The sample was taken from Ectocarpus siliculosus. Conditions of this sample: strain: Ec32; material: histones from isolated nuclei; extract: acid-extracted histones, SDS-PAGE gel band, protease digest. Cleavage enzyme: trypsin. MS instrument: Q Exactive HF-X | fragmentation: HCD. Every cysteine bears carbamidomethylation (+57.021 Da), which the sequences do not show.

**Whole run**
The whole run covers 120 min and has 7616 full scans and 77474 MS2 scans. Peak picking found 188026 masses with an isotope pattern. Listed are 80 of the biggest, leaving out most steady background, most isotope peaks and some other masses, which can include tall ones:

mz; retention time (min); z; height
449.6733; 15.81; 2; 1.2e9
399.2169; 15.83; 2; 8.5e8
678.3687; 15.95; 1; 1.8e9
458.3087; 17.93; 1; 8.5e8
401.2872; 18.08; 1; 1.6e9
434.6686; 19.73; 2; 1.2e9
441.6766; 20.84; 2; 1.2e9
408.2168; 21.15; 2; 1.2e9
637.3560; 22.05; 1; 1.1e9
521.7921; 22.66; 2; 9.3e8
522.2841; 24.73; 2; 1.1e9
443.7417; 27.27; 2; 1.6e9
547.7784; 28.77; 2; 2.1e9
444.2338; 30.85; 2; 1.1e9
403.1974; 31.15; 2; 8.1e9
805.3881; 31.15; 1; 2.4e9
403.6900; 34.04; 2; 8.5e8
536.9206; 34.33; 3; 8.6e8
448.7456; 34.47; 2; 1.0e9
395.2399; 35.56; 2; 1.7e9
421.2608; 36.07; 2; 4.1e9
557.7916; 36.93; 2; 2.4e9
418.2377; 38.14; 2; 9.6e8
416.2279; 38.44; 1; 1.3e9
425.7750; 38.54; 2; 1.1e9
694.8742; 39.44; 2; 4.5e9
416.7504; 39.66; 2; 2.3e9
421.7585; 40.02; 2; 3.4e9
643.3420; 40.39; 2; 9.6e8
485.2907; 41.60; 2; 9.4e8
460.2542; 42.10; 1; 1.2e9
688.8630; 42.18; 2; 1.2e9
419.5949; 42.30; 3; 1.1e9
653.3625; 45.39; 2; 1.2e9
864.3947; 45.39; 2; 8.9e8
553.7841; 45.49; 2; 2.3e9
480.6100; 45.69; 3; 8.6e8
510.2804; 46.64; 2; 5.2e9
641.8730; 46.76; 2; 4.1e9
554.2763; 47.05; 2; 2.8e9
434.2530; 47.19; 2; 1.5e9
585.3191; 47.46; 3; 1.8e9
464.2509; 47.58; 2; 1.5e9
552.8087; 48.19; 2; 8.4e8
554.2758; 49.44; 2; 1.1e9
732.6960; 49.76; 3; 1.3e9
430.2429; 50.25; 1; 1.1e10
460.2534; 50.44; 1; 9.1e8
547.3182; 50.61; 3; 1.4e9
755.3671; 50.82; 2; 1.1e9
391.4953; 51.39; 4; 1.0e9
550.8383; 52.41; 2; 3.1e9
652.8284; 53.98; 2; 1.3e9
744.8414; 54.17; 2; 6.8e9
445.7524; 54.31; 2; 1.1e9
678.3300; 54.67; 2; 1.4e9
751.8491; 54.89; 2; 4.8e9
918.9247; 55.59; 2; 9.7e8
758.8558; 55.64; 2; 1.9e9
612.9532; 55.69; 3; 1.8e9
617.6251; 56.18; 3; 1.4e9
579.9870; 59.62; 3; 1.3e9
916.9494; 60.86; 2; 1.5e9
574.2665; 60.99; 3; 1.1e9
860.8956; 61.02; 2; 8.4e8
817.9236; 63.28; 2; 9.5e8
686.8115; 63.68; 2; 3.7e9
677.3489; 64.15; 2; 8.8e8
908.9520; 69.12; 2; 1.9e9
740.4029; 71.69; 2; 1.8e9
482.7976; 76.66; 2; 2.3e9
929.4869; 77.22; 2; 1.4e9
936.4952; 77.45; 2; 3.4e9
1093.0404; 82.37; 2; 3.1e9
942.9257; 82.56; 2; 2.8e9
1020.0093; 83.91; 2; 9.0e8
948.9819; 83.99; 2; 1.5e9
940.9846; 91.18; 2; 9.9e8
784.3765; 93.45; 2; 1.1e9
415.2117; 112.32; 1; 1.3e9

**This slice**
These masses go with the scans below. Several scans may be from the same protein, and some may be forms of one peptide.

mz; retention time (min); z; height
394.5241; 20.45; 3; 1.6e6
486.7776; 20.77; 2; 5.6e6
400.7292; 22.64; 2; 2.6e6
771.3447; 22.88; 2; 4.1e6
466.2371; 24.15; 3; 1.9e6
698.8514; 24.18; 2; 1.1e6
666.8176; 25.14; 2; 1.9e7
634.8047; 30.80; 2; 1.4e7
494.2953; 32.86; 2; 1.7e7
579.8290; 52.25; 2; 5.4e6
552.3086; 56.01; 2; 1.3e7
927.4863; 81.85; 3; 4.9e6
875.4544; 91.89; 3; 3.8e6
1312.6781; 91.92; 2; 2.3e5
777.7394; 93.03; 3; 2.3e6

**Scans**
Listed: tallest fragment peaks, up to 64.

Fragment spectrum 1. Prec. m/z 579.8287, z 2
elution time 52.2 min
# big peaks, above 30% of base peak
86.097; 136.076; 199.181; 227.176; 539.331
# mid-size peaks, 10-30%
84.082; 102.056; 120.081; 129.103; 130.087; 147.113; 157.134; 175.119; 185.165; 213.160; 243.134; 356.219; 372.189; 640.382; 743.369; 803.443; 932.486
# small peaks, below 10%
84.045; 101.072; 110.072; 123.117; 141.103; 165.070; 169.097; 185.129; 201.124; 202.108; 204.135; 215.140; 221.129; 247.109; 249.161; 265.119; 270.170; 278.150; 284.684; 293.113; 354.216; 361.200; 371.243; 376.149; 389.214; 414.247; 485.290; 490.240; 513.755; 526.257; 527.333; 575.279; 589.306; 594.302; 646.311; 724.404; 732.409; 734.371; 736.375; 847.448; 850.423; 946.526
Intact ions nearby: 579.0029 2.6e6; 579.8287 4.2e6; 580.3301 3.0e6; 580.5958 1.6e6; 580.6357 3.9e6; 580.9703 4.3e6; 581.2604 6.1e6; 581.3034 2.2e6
Suggested sequence: LLEYTPAPVR (99%)
From: a variant or close relative of Similar to Uncharacterized protein conserved in bacteria with a cystatin-like fold (Esi_0027_0131, D7FUF8)
Identified fragments:
mz,ion
175.12,y1
371.24,y3
539.33,y5
270.17,y5^2+
640.38,y6
803.44,y7
932.49,y8
227.18,b2
356.22,b3
354.22,y3-NH3
199.18,a2
141.10,int(PA-CO)
169.10,int(PA)
215.14,int(LE-CO)
243.13,int(LE)
247.11,int(YT-H2O)
265.12,int(YT)
293.11,int(EY)
84.05,E-H2O immonium
86.10,L/I immonium
102.06,E immonium
136.08,Y immonium

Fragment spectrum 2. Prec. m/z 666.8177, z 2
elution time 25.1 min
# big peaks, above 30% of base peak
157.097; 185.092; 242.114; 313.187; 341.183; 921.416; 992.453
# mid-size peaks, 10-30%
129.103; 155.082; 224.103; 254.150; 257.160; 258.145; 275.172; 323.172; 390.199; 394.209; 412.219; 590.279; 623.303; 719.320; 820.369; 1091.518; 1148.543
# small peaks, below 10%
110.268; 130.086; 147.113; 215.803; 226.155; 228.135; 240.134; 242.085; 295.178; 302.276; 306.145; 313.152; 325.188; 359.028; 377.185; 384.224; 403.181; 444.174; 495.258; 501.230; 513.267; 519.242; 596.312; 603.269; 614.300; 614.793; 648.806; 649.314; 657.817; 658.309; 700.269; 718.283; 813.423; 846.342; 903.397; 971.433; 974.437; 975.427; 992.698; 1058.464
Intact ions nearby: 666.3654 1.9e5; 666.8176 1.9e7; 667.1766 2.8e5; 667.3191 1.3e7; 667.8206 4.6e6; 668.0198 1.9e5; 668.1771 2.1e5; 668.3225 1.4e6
Suggested sequence: SPGVATTEAEDQK (99%)
From: Similar to Uncharacterized protein conserved in bacteria with a cystatin-like fold (Esi_0027_0131, D7FUF8)
Identified fragments:
mz,ion
147.11,y1
275.17,y2
390.20,y3
519.24,y4
590.28,y5
719.32,y6
820.37,y7
921.42,y8
992.45,y9
1091.52,y10
1148.54,y11
623.30,y12^2+
185.09,b2
242.11,b3
341.18,b4
412.22,b5
513.27,b6
1058.46,b11
129.10,y1-H2O
130.09,y1-NH3
257.16,y2-H2O
258.15,y2-NH3
501.23,y4-H2O
974.44,y9-H2O
975.43,y9-NH3
614.30,y12-H2O^2+
614.79,y12-NH3^2+
224.10,b3-H2O
323.17,b4-H2O
394.21,b5-H2O
495.26,b6-H2O
157.10,a2
313.19,a4
384.22,a5
657.82,parent-H2O^2+
658.31,parent-NH3^2+
155.08,int(PG)
228.14,int(GVA)
254.15,int(PGV)
325.19,int(PGVA)
403.18,int(ATTE)
444.17,int(AEDQ)

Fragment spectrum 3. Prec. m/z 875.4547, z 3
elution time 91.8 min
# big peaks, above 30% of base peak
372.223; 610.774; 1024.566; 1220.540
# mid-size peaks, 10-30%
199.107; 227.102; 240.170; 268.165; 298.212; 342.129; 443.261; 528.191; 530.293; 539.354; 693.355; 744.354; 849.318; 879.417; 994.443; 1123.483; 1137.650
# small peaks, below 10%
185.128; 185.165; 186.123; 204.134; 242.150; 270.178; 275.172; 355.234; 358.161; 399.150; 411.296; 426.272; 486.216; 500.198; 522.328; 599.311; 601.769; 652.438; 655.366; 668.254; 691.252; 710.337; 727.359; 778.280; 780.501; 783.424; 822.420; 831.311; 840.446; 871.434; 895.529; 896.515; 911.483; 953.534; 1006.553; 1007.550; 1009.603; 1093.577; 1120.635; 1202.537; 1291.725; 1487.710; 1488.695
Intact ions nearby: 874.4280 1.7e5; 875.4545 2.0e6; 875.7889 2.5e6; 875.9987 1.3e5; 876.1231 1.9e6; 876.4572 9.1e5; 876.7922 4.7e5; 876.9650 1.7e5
Suggested sequence: LALLQLQDELPGIPEDGEYSAPAGK (99%)
From: Similar to Uncharacterized protein conserved in bacteria with a cystatin-like fold (Esi_0027_0131, D7FUF8)
Identified fragments:
mz,ion
204.13,y2
275.17,y3
372.22,y4
443.26,y5
530.29,y6
693.36,y7
879.42,y9
994.44,y10
1123.48,y11
1220.54,y12
610.77,y12^2+
1487.71,y15
744.35,y15^2+
185.13,b2
298.21,b3
411.30,b4
539.35,b5
652.44,b6
780.50,b7
895.53,b8
1024.57,b9
1137.65,b10
1291.73,b12
186.12,y2-H2O
1202.54,y12-H2O
601.77,y12-H2O^2+
522.33,b5-NH3
1006.55,b9-H2O
199.11,int(PE-CO)
227.10,int(PE)
242.15,int(LQ)
268.17,int(LPG)
342.13,int(PED)
355.23,int(LLQ)
358.16,int(DEL)
399.15,int(PEDG)
426.27,int(ALLQ)
486.22,int(LQDE)
528.19,int(PEDGE)
691.25,int(PEDGEY)

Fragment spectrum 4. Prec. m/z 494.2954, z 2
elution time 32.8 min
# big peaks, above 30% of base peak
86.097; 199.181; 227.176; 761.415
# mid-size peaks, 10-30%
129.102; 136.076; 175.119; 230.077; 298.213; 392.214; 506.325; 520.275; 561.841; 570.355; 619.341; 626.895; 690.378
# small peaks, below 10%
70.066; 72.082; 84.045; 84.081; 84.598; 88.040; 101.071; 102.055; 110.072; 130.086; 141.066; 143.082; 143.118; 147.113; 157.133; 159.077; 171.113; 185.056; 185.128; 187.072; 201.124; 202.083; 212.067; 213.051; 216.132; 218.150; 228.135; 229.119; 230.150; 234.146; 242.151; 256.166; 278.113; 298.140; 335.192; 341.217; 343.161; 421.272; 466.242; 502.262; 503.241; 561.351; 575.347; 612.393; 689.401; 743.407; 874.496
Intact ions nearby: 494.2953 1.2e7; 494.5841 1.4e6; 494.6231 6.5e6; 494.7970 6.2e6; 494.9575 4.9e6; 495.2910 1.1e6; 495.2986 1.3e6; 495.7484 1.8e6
Suggested sequence: LLAAVQGTSK (99%)
From: Similar to Uncharacterized protein conserved in bacteria with a cystatin-like fold (Esi_0027_0131, D7FUF8)
Identified fragments:
mz,ion
147.11,y1
234.15,y2
335.19,y3
392.21,y4
520.28,y5
619.34,y6
690.38,y7
761.42,y8
874.50,y9
227.18,b2
298.21,b3
129.10,y1-H2O
130.09,y1-NH3
216.13,y2-H2O
502.26,y5-H2O
503.24,y5-NH3
743.41,y8-H2O
199.18,a2
141.07,int(GT-H2O)
143.08,int(AA)
143.12,int(AV-CO)
157.13,int(LA-CO)
159.08,int(GT)
171.11,int(AV)
185.13,int(LA)
228.14,int(VQ)
242.15,int(AAV)
256.17,int(LAA)
72.08,V immonium
84.05,Q-NH3 immonium
84.08,K-NH3 immonium
86.10,L/I immonium
101.07,Q immonium

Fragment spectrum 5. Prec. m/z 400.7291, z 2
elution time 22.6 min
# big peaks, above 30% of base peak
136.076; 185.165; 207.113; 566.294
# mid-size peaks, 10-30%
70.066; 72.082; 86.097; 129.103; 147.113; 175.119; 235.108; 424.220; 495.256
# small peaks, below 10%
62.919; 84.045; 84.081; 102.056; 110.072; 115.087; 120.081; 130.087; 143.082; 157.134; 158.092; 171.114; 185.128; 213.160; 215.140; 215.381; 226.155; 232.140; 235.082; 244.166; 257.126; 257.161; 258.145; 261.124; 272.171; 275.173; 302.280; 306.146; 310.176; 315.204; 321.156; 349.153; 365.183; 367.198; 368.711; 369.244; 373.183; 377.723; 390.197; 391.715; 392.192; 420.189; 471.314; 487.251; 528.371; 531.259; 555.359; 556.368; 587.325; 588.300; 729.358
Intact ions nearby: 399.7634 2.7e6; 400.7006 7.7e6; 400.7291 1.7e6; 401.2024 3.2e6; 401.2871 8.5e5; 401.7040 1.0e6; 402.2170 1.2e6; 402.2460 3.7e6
Suggested sequence: VITPDQK (90%)
From: a variant or close relative of Similar to Uncharacterized protein conserved in bacteria with a cystatin-like fold (Esi_0027_0131, D7FUF8)
Identified fragments:
mz,ion
147.11,y1
275.17,y2
390.20,y3
487.25,y4
588.30,y5
213.16,b2
129.10,y1-H2O
130.09,y1-NH3
257.16,y2-H2O
258.15,y2-NH3
185.17,a2
70.07,P immonium
72.08,V immonium
84.05,Q-NH3 immonium
84.08,K-NH3 immonium
86.10,L/I immonium
Likely also present: AYAAGGYK [z=2] - b2 235.11, b3 306.15, y2 310.18, y3 367.20, y4 424.22, y5 495.26, y6 566.29, y7 729.36

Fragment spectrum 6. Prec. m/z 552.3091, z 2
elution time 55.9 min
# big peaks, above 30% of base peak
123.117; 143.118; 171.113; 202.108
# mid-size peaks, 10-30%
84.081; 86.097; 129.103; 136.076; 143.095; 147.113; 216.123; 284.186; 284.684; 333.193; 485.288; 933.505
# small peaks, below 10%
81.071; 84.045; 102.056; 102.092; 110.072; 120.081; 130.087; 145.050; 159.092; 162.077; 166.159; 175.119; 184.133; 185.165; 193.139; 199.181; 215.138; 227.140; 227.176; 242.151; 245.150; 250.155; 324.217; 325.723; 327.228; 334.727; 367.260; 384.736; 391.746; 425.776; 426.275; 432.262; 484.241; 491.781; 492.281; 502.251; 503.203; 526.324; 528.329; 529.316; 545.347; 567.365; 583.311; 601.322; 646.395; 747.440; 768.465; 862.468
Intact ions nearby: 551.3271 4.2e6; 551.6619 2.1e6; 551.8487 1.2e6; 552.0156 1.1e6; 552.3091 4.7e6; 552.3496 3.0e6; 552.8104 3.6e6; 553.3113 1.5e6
Suggested sequence: AVADTTLVWK (99%)
From: Similar to Uncharacterized protein conserved in bacteria with a cystatin-like fold (Esi_0027_0131, D7FUF8)
Identified fragments:
mz,ion
147.11,y1
333.19,y2
432.26,y3
545.35,y4
646.40,y5
747.44,y6
862.47,y7
933.51,y8
171.11,b2
242.15,b3
129.10,y1-H2O
130.09,y1-NH3
143.12,a2
215.14,int(TL)
84.08,K-NH3 immonium
86.10,L/I immonium
159.09,W immonium

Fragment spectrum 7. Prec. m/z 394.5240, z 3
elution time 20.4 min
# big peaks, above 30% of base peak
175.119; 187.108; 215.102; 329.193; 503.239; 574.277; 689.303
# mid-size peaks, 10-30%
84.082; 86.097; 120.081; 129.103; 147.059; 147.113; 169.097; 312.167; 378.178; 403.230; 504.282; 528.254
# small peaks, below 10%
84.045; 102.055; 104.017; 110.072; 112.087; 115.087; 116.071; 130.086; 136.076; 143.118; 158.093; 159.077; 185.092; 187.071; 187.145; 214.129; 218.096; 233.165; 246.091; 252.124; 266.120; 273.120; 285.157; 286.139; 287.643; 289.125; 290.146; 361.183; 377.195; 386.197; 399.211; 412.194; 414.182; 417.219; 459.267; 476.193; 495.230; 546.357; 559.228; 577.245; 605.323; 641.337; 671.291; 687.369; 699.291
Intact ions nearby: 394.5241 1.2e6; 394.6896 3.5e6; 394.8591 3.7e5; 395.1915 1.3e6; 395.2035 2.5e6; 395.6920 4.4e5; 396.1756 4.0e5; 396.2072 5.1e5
Suggested sequence: GRM[Oxidation]DTTTLDR (99%)
From: Similar to Uncharacterized protein conserved in bacteria with a cystatin-like fold (Esi_0027_0131, D7FUF8)
Identified fragments:
mz,ion
175.12,y1
290.15,y2
403.23,y3
504.28,y4
605.32,y5
214.13,b2
476.19,b4
577.25,b5
289.13,b5^2+
158.09,y1-NH3
273.12,y2-NH3
386.20,y3-NH3
412.19,b4-CH4SO
559.23,b5-H2O
495.23,b9-H2O^2+
86.10,L/I immonium
112.09,R-NH3 immonium

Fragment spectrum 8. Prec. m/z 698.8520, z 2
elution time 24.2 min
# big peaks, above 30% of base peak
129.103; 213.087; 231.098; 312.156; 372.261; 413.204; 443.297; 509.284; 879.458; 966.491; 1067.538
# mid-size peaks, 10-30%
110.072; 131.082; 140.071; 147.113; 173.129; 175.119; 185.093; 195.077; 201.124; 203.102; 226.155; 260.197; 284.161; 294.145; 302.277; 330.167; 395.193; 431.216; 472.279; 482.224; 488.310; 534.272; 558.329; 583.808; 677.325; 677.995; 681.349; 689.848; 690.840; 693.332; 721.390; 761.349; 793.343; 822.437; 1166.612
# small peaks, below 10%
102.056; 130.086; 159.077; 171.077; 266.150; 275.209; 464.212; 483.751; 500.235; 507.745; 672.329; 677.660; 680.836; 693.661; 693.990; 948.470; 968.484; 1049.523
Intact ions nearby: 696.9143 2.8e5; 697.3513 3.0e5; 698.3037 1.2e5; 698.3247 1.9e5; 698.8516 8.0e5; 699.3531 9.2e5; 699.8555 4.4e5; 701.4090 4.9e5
Suggested sequence: ETVTSGTYDAPKK (99%)
From: Similar to Uncharacterized protein conserved in bacteria with a cystatin-like fold (Esi_0027_0131, D7FUF8)
Identified fragments:
mz,ion
147.11,y1
275.21,y2
372.26,y3
443.30,y4
558.33,y5
721.39,y6
822.44,y7
879.46,y8
966.49,y9
483.75,y9^2+
1067.54,y10
534.27,y10^2+
1166.61,y11
583.81,y11^2+
231.10,b2
330.17,b3
431.22,b4
129.10,y1-H2O
130.09,y1-NH3
1049.52,y10-H2O
213.09,b2-H2O
312.16,b3-H2O
413.20,b4-H2O
500.24,b5-H2O
102.06,a1
203.10,a2
689.85,parent-H2O^2+
131.08,int(GT-CO)
159.08,int(GT)
173.13,int(TV-CO)
201.12,int(TV)
226.16,int(PK)

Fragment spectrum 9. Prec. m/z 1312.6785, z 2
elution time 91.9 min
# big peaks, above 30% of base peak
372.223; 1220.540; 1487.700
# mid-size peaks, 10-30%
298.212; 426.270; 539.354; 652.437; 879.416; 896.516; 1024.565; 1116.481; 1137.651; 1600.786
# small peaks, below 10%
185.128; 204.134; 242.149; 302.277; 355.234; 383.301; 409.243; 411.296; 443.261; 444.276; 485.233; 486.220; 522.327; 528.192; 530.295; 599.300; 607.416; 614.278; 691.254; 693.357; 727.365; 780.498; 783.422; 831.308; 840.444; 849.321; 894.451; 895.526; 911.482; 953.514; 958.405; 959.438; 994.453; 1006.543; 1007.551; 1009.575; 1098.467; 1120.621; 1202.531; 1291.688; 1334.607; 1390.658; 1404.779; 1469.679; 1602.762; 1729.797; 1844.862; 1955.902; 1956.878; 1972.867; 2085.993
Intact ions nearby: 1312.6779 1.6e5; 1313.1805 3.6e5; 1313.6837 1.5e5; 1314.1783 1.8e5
Same neutral mass as scan 3, at another charge and at about the same time. Recurring here: scan 3's y4, y5, y6, y7, y9, y10, y12 and y15.
Suggested sequence: LALLQLQDELPGIPEDGEYSAPAGK (99%)
From: Similar to Uncharacterized protein conserved in bacteria with a cystatin-like fold (Esi_0027_0131, D7FUF8)
Identified fragments:
mz,ion
204.13,y2
372.22,y4
443.26,y5
530.30,y6
693.36,y7
879.42,y9
994.45,y10
1220.54,y12
1390.66,y14
1487.70,y15
1600.79,y16
1844.86,y18
2085.99,y20
185.13,b2
298.21,b3
411.30,b4
539.35,b5
652.44,b6
780.50,b7
895.53,b8
1024.57,b9
1137.65,b10
1202.53,y12-H2O
1469.68,y15-H2O
1955.90,y19-NH3
522.33,b5-NH3
1120.62,b10-NH3
383.30,a4
242.15,int(LQ)
355.23,int(LLQ)
426.27,int(ALLQ)
485.23,int(QLQD)
486.22,int(LQDE)
528.19,int(PEDGE)
691.25,int(PEDGEY)

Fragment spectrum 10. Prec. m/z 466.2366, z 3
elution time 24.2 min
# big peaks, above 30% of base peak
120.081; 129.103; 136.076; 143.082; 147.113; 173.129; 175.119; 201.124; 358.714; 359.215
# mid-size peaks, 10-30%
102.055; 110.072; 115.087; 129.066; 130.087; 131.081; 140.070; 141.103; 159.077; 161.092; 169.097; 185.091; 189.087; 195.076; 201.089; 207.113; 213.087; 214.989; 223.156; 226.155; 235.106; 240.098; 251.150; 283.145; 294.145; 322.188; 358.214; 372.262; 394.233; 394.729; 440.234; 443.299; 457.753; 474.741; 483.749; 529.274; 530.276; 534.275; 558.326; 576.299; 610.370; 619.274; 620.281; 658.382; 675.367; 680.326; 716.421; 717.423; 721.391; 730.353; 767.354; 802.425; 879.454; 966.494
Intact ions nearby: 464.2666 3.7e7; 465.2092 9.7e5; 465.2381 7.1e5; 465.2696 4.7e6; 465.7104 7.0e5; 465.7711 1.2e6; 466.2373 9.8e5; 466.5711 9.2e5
The same neutral mass as scan 8, in a different charge state and at about the same time. Shared peaks include that scan's y3, y4, y5, y6, y8, y9, y9^2+ and y10^2+.
Suggested sequence: ETVTSGTYDAPKK (99%)
From: Similar to Uncharacterized protein conserved in bacteria with a cystatin-like fold (Esi_0027_0131, D7FUF8)
Identified fragments:
mz,ion
147.11,y1
372.26,y3
443.30,y4
558.33,y5
721.39,y6
879.45,y8
440.23,y8^2+
966.49,y9
483.75,y9^2+
534.28,y10^2+
129.10,y1-H2O
130.09,y1-NH3
474.74,y9-H2O^2+
213.09,b2-H2O
102.06,a1
136.08,Y immonium

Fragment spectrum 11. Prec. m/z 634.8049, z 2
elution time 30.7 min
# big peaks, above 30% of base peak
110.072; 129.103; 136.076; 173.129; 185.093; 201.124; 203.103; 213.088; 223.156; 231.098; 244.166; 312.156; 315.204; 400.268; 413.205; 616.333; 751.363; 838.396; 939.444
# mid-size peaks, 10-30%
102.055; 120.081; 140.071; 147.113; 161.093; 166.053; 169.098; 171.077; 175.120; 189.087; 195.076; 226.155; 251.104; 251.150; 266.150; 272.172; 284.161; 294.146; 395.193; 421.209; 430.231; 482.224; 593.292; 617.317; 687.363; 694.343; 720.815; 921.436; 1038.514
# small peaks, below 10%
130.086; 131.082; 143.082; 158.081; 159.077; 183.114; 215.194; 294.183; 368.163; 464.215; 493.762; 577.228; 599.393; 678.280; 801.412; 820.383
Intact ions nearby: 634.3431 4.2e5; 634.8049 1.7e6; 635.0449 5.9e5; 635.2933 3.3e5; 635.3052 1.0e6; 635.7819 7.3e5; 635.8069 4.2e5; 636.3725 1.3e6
Compared with scan 10, the neutral mass is about 128.09 Da lighter. Recurring here: scan 10's y1. Moved by the same mass: that scan's y3 to 244.17 (y2 here), y4 to 315.20 (y3 here), y5 to 430.23 (y4 here), y6 to 593.29 (y5 here), y8 to 751.36 (y7 here).
Suggested sequence: ETVTSGTYDAPK (99%)
From: Similar to Uncharacterized protein conserved in bacteria with a cystatin-like fold (Esi_0027_0131, D7FUF8)
Identified fragments:
mz,ion
147.11,y1
244.17,y2
315.20,y3
430.23,y4
593.29,y5
694.34,y6
751.36,y7
838.40,y8
939.44,y9
1038.51,y10
231.10,b2
129.10,y1-H2O
130.09,y1-NH3
226.16,y2-H2O
820.38,y8-H2O
921.44,y9-H2O
213.09,b2-H2O
312.16,b3-H2O
413.21,b4-H2O
102.06,a1
203.10,a2
131.08,int(GT-CO)
159.08,int(GT)
161.09,int(TS-CO)
169.10,int(AP)
171.08,int(TS-H2O)
173.13,int(TV-CO)
183.11,int(TV-H2O)
189.09,int(TS)
201.12,int(TV)
136.08,Y immonium

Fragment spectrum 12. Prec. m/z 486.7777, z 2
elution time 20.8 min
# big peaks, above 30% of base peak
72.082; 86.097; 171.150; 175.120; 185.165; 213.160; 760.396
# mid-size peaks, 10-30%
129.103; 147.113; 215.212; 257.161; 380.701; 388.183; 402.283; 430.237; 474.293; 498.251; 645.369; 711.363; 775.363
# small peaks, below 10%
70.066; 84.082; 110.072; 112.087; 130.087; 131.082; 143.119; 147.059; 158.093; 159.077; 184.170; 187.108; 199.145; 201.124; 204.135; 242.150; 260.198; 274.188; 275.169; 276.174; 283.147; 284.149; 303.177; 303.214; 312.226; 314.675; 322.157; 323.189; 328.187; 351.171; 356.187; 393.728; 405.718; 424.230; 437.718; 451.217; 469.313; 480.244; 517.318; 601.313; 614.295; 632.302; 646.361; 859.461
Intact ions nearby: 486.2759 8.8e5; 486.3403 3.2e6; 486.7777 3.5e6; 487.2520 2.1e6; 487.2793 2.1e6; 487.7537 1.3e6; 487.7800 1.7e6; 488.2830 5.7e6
Suggested sequence: LVDQDVRK (99%)
From: Similar to Uncharacterized protein conserved in bacteria with a cystatin-like fold (Esi_0027_0131, D7FUF8)
Identified fragments:
mz,ion
147.11,y1
303.21,y2
402.28,y3
645.37,y5
323.19,y5^2+
760.40,y6
380.70,y6^2+
859.46,y7
430.24,y7^2+
213.16,b2
328.19,b3
129.10,y1-H2O
130.09,y1-NH3
314.68,y5-NH3^2+
185.17,a2
72.08,V immonium
84.08,K-NH3 immonium
86.10,L/I immonium
112.09,R-NH3 immonium

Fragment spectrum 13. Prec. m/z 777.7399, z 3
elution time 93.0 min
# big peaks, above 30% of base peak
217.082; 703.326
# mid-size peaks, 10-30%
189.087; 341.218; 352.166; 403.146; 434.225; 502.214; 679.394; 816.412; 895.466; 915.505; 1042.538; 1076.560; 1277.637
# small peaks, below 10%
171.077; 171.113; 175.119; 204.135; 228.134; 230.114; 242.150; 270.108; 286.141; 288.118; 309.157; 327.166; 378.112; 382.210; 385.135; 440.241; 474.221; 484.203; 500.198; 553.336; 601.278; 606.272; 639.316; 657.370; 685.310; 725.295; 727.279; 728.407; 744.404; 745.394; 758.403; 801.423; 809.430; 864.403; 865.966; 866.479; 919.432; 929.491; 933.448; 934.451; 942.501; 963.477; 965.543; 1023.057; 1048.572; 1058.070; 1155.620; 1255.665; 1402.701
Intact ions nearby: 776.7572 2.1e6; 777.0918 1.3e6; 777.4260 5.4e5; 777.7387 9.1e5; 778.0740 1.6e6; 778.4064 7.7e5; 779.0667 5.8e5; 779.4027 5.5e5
Suggested sequence: AVAETTIVWKDTVTLGTDDAPK (35%)
From: a variant or close relative of Similar to Uncharacterized protein conserved in bacteria with a cystatin-like fold (Esi_0027_0131, D7FUF8), if the peptide is right
Identified fragments:
mz,ion
703.33,y7
352.17,y7^2+
816.41,y8
171.11,b2
242.15,b3
758.40,b14^2+
685.31,y7-H2O
403.15,int(TDDA)

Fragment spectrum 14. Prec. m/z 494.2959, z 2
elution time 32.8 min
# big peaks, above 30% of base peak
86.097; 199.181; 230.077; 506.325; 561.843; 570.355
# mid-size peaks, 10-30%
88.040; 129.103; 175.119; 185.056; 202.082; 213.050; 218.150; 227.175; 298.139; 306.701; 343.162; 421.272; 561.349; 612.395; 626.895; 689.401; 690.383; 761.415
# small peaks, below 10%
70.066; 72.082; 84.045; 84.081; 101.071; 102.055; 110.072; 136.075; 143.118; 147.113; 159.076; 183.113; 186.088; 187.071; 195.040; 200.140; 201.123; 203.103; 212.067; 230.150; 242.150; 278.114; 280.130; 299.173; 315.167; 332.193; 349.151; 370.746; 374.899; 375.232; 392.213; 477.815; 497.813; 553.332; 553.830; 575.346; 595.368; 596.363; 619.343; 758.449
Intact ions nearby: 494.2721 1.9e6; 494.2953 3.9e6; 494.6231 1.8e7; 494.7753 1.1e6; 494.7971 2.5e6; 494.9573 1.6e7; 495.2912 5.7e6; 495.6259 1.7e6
Same precursor as scan 4 and at about the same time. The peaks in common include that scan's b2, y1, y4, y6, y7 and y8.
Suggested sequence: LLAAVQGTSK (99%)
From: Similar to Uncharacterized protein conserved in bacteria with a cystatin-like fold (Esi_0027_0131, D7FUF8)
Identified fragments:
mz,ion
147.11,y1
392.21,y4
619.34,y6
690.38,y7
761.42,y8
227.18,b2
129.10,y1-H2O
199.18,a2
242.15,int(AAV)
299.17,int(AVQ)
72.08,V immonium
84.05,Q-NH3 immonium
84.08,K-NH3 immonium
86.10,L/I immonium
101.07,Q immonium

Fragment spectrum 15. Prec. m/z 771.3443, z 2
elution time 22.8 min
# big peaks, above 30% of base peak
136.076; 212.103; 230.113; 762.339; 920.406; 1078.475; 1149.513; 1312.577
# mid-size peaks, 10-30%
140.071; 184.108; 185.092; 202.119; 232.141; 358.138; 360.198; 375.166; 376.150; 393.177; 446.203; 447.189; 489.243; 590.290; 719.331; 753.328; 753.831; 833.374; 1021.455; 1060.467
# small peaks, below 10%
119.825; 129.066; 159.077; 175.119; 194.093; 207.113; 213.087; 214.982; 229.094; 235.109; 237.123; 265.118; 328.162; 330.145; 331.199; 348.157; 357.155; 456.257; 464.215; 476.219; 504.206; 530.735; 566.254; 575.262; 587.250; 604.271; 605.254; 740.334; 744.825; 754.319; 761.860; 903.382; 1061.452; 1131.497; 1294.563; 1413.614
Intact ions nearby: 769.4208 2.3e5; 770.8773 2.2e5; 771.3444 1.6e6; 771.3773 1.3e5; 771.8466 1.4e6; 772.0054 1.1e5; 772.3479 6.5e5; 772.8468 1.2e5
Suggested sequence: QTYAGTSNETEQGR (99%)
From: Similar to Uncharacterized protein conserved in bacteria with a cystatin-like fold (Esi_0027_0131, D7FUF8)
Identified fragments:
mz,ion
175.12,y1
232.14,y2
360.20,y3
489.24,y4
590.29,y5
719.33,y6
833.37,y7
920.41,y8
1021.46,y9
1078.48,y10
1149.51,y11
575.26,y11^2+
1312.58,y12
1413.61,y13
230.11,b2
393.18,b3
464.22,b4
903.38,y8-NH3
1060.47,y10-H2O
1061.45,y10-NH3
530.74,y10-H2O^2+
1131.50,y11-H2O
566.25,y11-H2O^2+
1294.56,y12-H2O
212.10,b2-H2O
213.09,b2-NH3
375.17,b3-H2O
376.15,b3-NH3
446.20,b4-H2O
447.19,b4-NH3
504.21,b5-NH3
604.27,b6-H2O
605.25,b6-NH3
202.12,a2
762.34,parent-H2O^2+
129.07,int(AG)
159.08,int(GT)
207.11,int(YA-CO)
235.11,int(YA)
237.12,int(TY-CO)
265.12,int(TY)
136.08,Y immonium

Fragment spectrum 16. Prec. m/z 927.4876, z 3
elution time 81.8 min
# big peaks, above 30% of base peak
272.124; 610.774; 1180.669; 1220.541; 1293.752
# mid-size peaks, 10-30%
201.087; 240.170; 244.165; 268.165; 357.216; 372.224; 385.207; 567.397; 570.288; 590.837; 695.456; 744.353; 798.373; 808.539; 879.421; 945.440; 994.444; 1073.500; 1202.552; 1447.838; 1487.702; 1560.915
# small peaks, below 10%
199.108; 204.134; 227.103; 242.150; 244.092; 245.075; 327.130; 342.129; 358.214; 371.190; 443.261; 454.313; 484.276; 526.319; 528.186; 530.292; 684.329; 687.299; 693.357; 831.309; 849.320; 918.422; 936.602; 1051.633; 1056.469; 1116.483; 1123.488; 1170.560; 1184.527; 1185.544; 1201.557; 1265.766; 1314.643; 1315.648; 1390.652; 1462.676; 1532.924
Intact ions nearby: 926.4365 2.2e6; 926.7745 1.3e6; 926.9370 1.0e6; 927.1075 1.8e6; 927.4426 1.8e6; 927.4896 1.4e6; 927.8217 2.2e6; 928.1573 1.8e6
Relative to scan 9, the neutral mass is about 156.10 Da heavier. Shared peaks include that scan's y5, y6, y7, y9, y10, y12, y14 and y15. Moved by the same mass: that scan's b3 to 454.31 (b4 here), b4 to 567.40 (b5 here), b5 to 695.46 (b6 here), b6 to 808.54 (b7 here), b7 to 936.60 (b8 here).
Suggested sequence: RLALLQLQDELPGIPEDGEYSAPAGK (99%)
From: Similar to Uncharacterized protein conserved in bacteria with a cystatin-like fold (Esi_0027_0131, D7FUF8)
Identified fragments:
mz,ion
204.13,y2
372.22,y4
443.26,y5
530.29,y6
693.36,y7
879.42,y9
994.44,y10
1123.49,y11
1220.54,y12
610.77,y12^2+
1390.65,y14
1487.70,y15
744.35,y15^2+
454.31,b4
567.40,b5
695.46,b6
808.54,b7
936.60,b8
1051.63,b9
526.32,b9^2+
1180.67,b10
590.84,b10^2+
1293.75,b11
1447.84,b13
1560.92,b14
1532.92,a14
199.11,int(PE-CO)
227.10,int(PE)
242.15,int(LQ)
244.09,int(QD)
245.08,int(DE)
268.17,int(LPG)
342.13,int(PED)
Likely also present: AEAIVSDLGENAFM[Oxidation]LQQFNNPDNPK [z=3] - b2 201.09, y2 244.17, b3 272.12, b4 385.21, b5 484.28, y5 570.29, y6 684.33, y7 798.37, y8 945.44, y9 1073.50, b12 1170.56, y10 1201.56, y11 1314.64

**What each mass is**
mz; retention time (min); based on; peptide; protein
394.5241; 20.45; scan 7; GRM[Oxidation]DTTTLDR; Similar to Uncharacterized protein conserved in bacteria with a cystatin-like fold (D7FUF8)
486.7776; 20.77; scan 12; LVDQDVRK; Similar to Uncharacterized protein conserved in bacteria with a cystatin-like fold (D7FUF8)
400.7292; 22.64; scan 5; VITPDQK; a variant or close relative of Similar to Uncharacterized protein conserved in bacteria with a cystatin-like fold (D7FUF8)
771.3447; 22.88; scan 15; QTYAGTSNETEQGR; Similar to Uncharacterized protein conserved in bacteria with a cystatin-like fold (D7FUF8)
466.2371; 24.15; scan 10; ETVTSGTYDAPKK; Similar to Uncharacterized protein conserved in bacteria with a cystatin-like fold (D7FUF8)
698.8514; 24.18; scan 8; ETVTSGTYDAPKK; Similar to Uncharacterized protein conserved in bacteria with a cystatin-like fold (D7FUF8)
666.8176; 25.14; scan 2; SPGVATTEAEDQK; Similar to Uncharacterized protein conserved in bacteria with a cystatin-like fold (D7FUF8)
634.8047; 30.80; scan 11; ETVTSGTYDAPK; Similar to Uncharacterized protein conserved in bacteria with a cystatin-like fold (D7FUF8)
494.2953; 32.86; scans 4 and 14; LLAAVQGTSK; Similar to Uncharacterized protein conserved in bacteria with a cystatin-like fold (D7FUF8)
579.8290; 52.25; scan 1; LLEYTPAPVR; a variant or close relative of Similar to Uncharacterized protein conserved in bacteria with a cystatin-like fold (D7FUF8)
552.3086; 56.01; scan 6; AVADTTLVWK; Similar to Uncharacterized protein conserved in bacteria with a cystatin-like fold (D7FUF8)
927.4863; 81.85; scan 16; RLALLQLQDELPGIPEDGEYSAPAGK; Similar to Uncharacterized protein conserved in bacteria with a cystatin-like fold (D7FUF8)
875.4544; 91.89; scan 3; LALLQLQDELPGIPEDGEYSAPAGK; Similar to Uncharacterized protein conserved in bacteria with a cystatin-like fold (D7FUF8)
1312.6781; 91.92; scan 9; LALLQLQDELPGIPEDGEYSAPAGK; Similar to Uncharacterized protein conserved in bacteria with a cystatin-like fold (D7FUF8)
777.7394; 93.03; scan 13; AVAETTIVWKDTVTLGTDDAPK (only a guess); a variant or close relative of Similar to Uncharacterized protein conserved in bacteria with a cystatin-like fold (D7FUF8), if the peptide is right

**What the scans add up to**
- Scans 1, 2, 3, 4, 5, 6, 7, 8, 9, 10, 11, 12, 14, 15 and 16: 12 peptides of Similar to Uncharacterized protein conserved in bacteria with a cystatin-like fold (Esi_0027_0131, D7FUF8) or of its close relatives. Scan 13 may belong here too.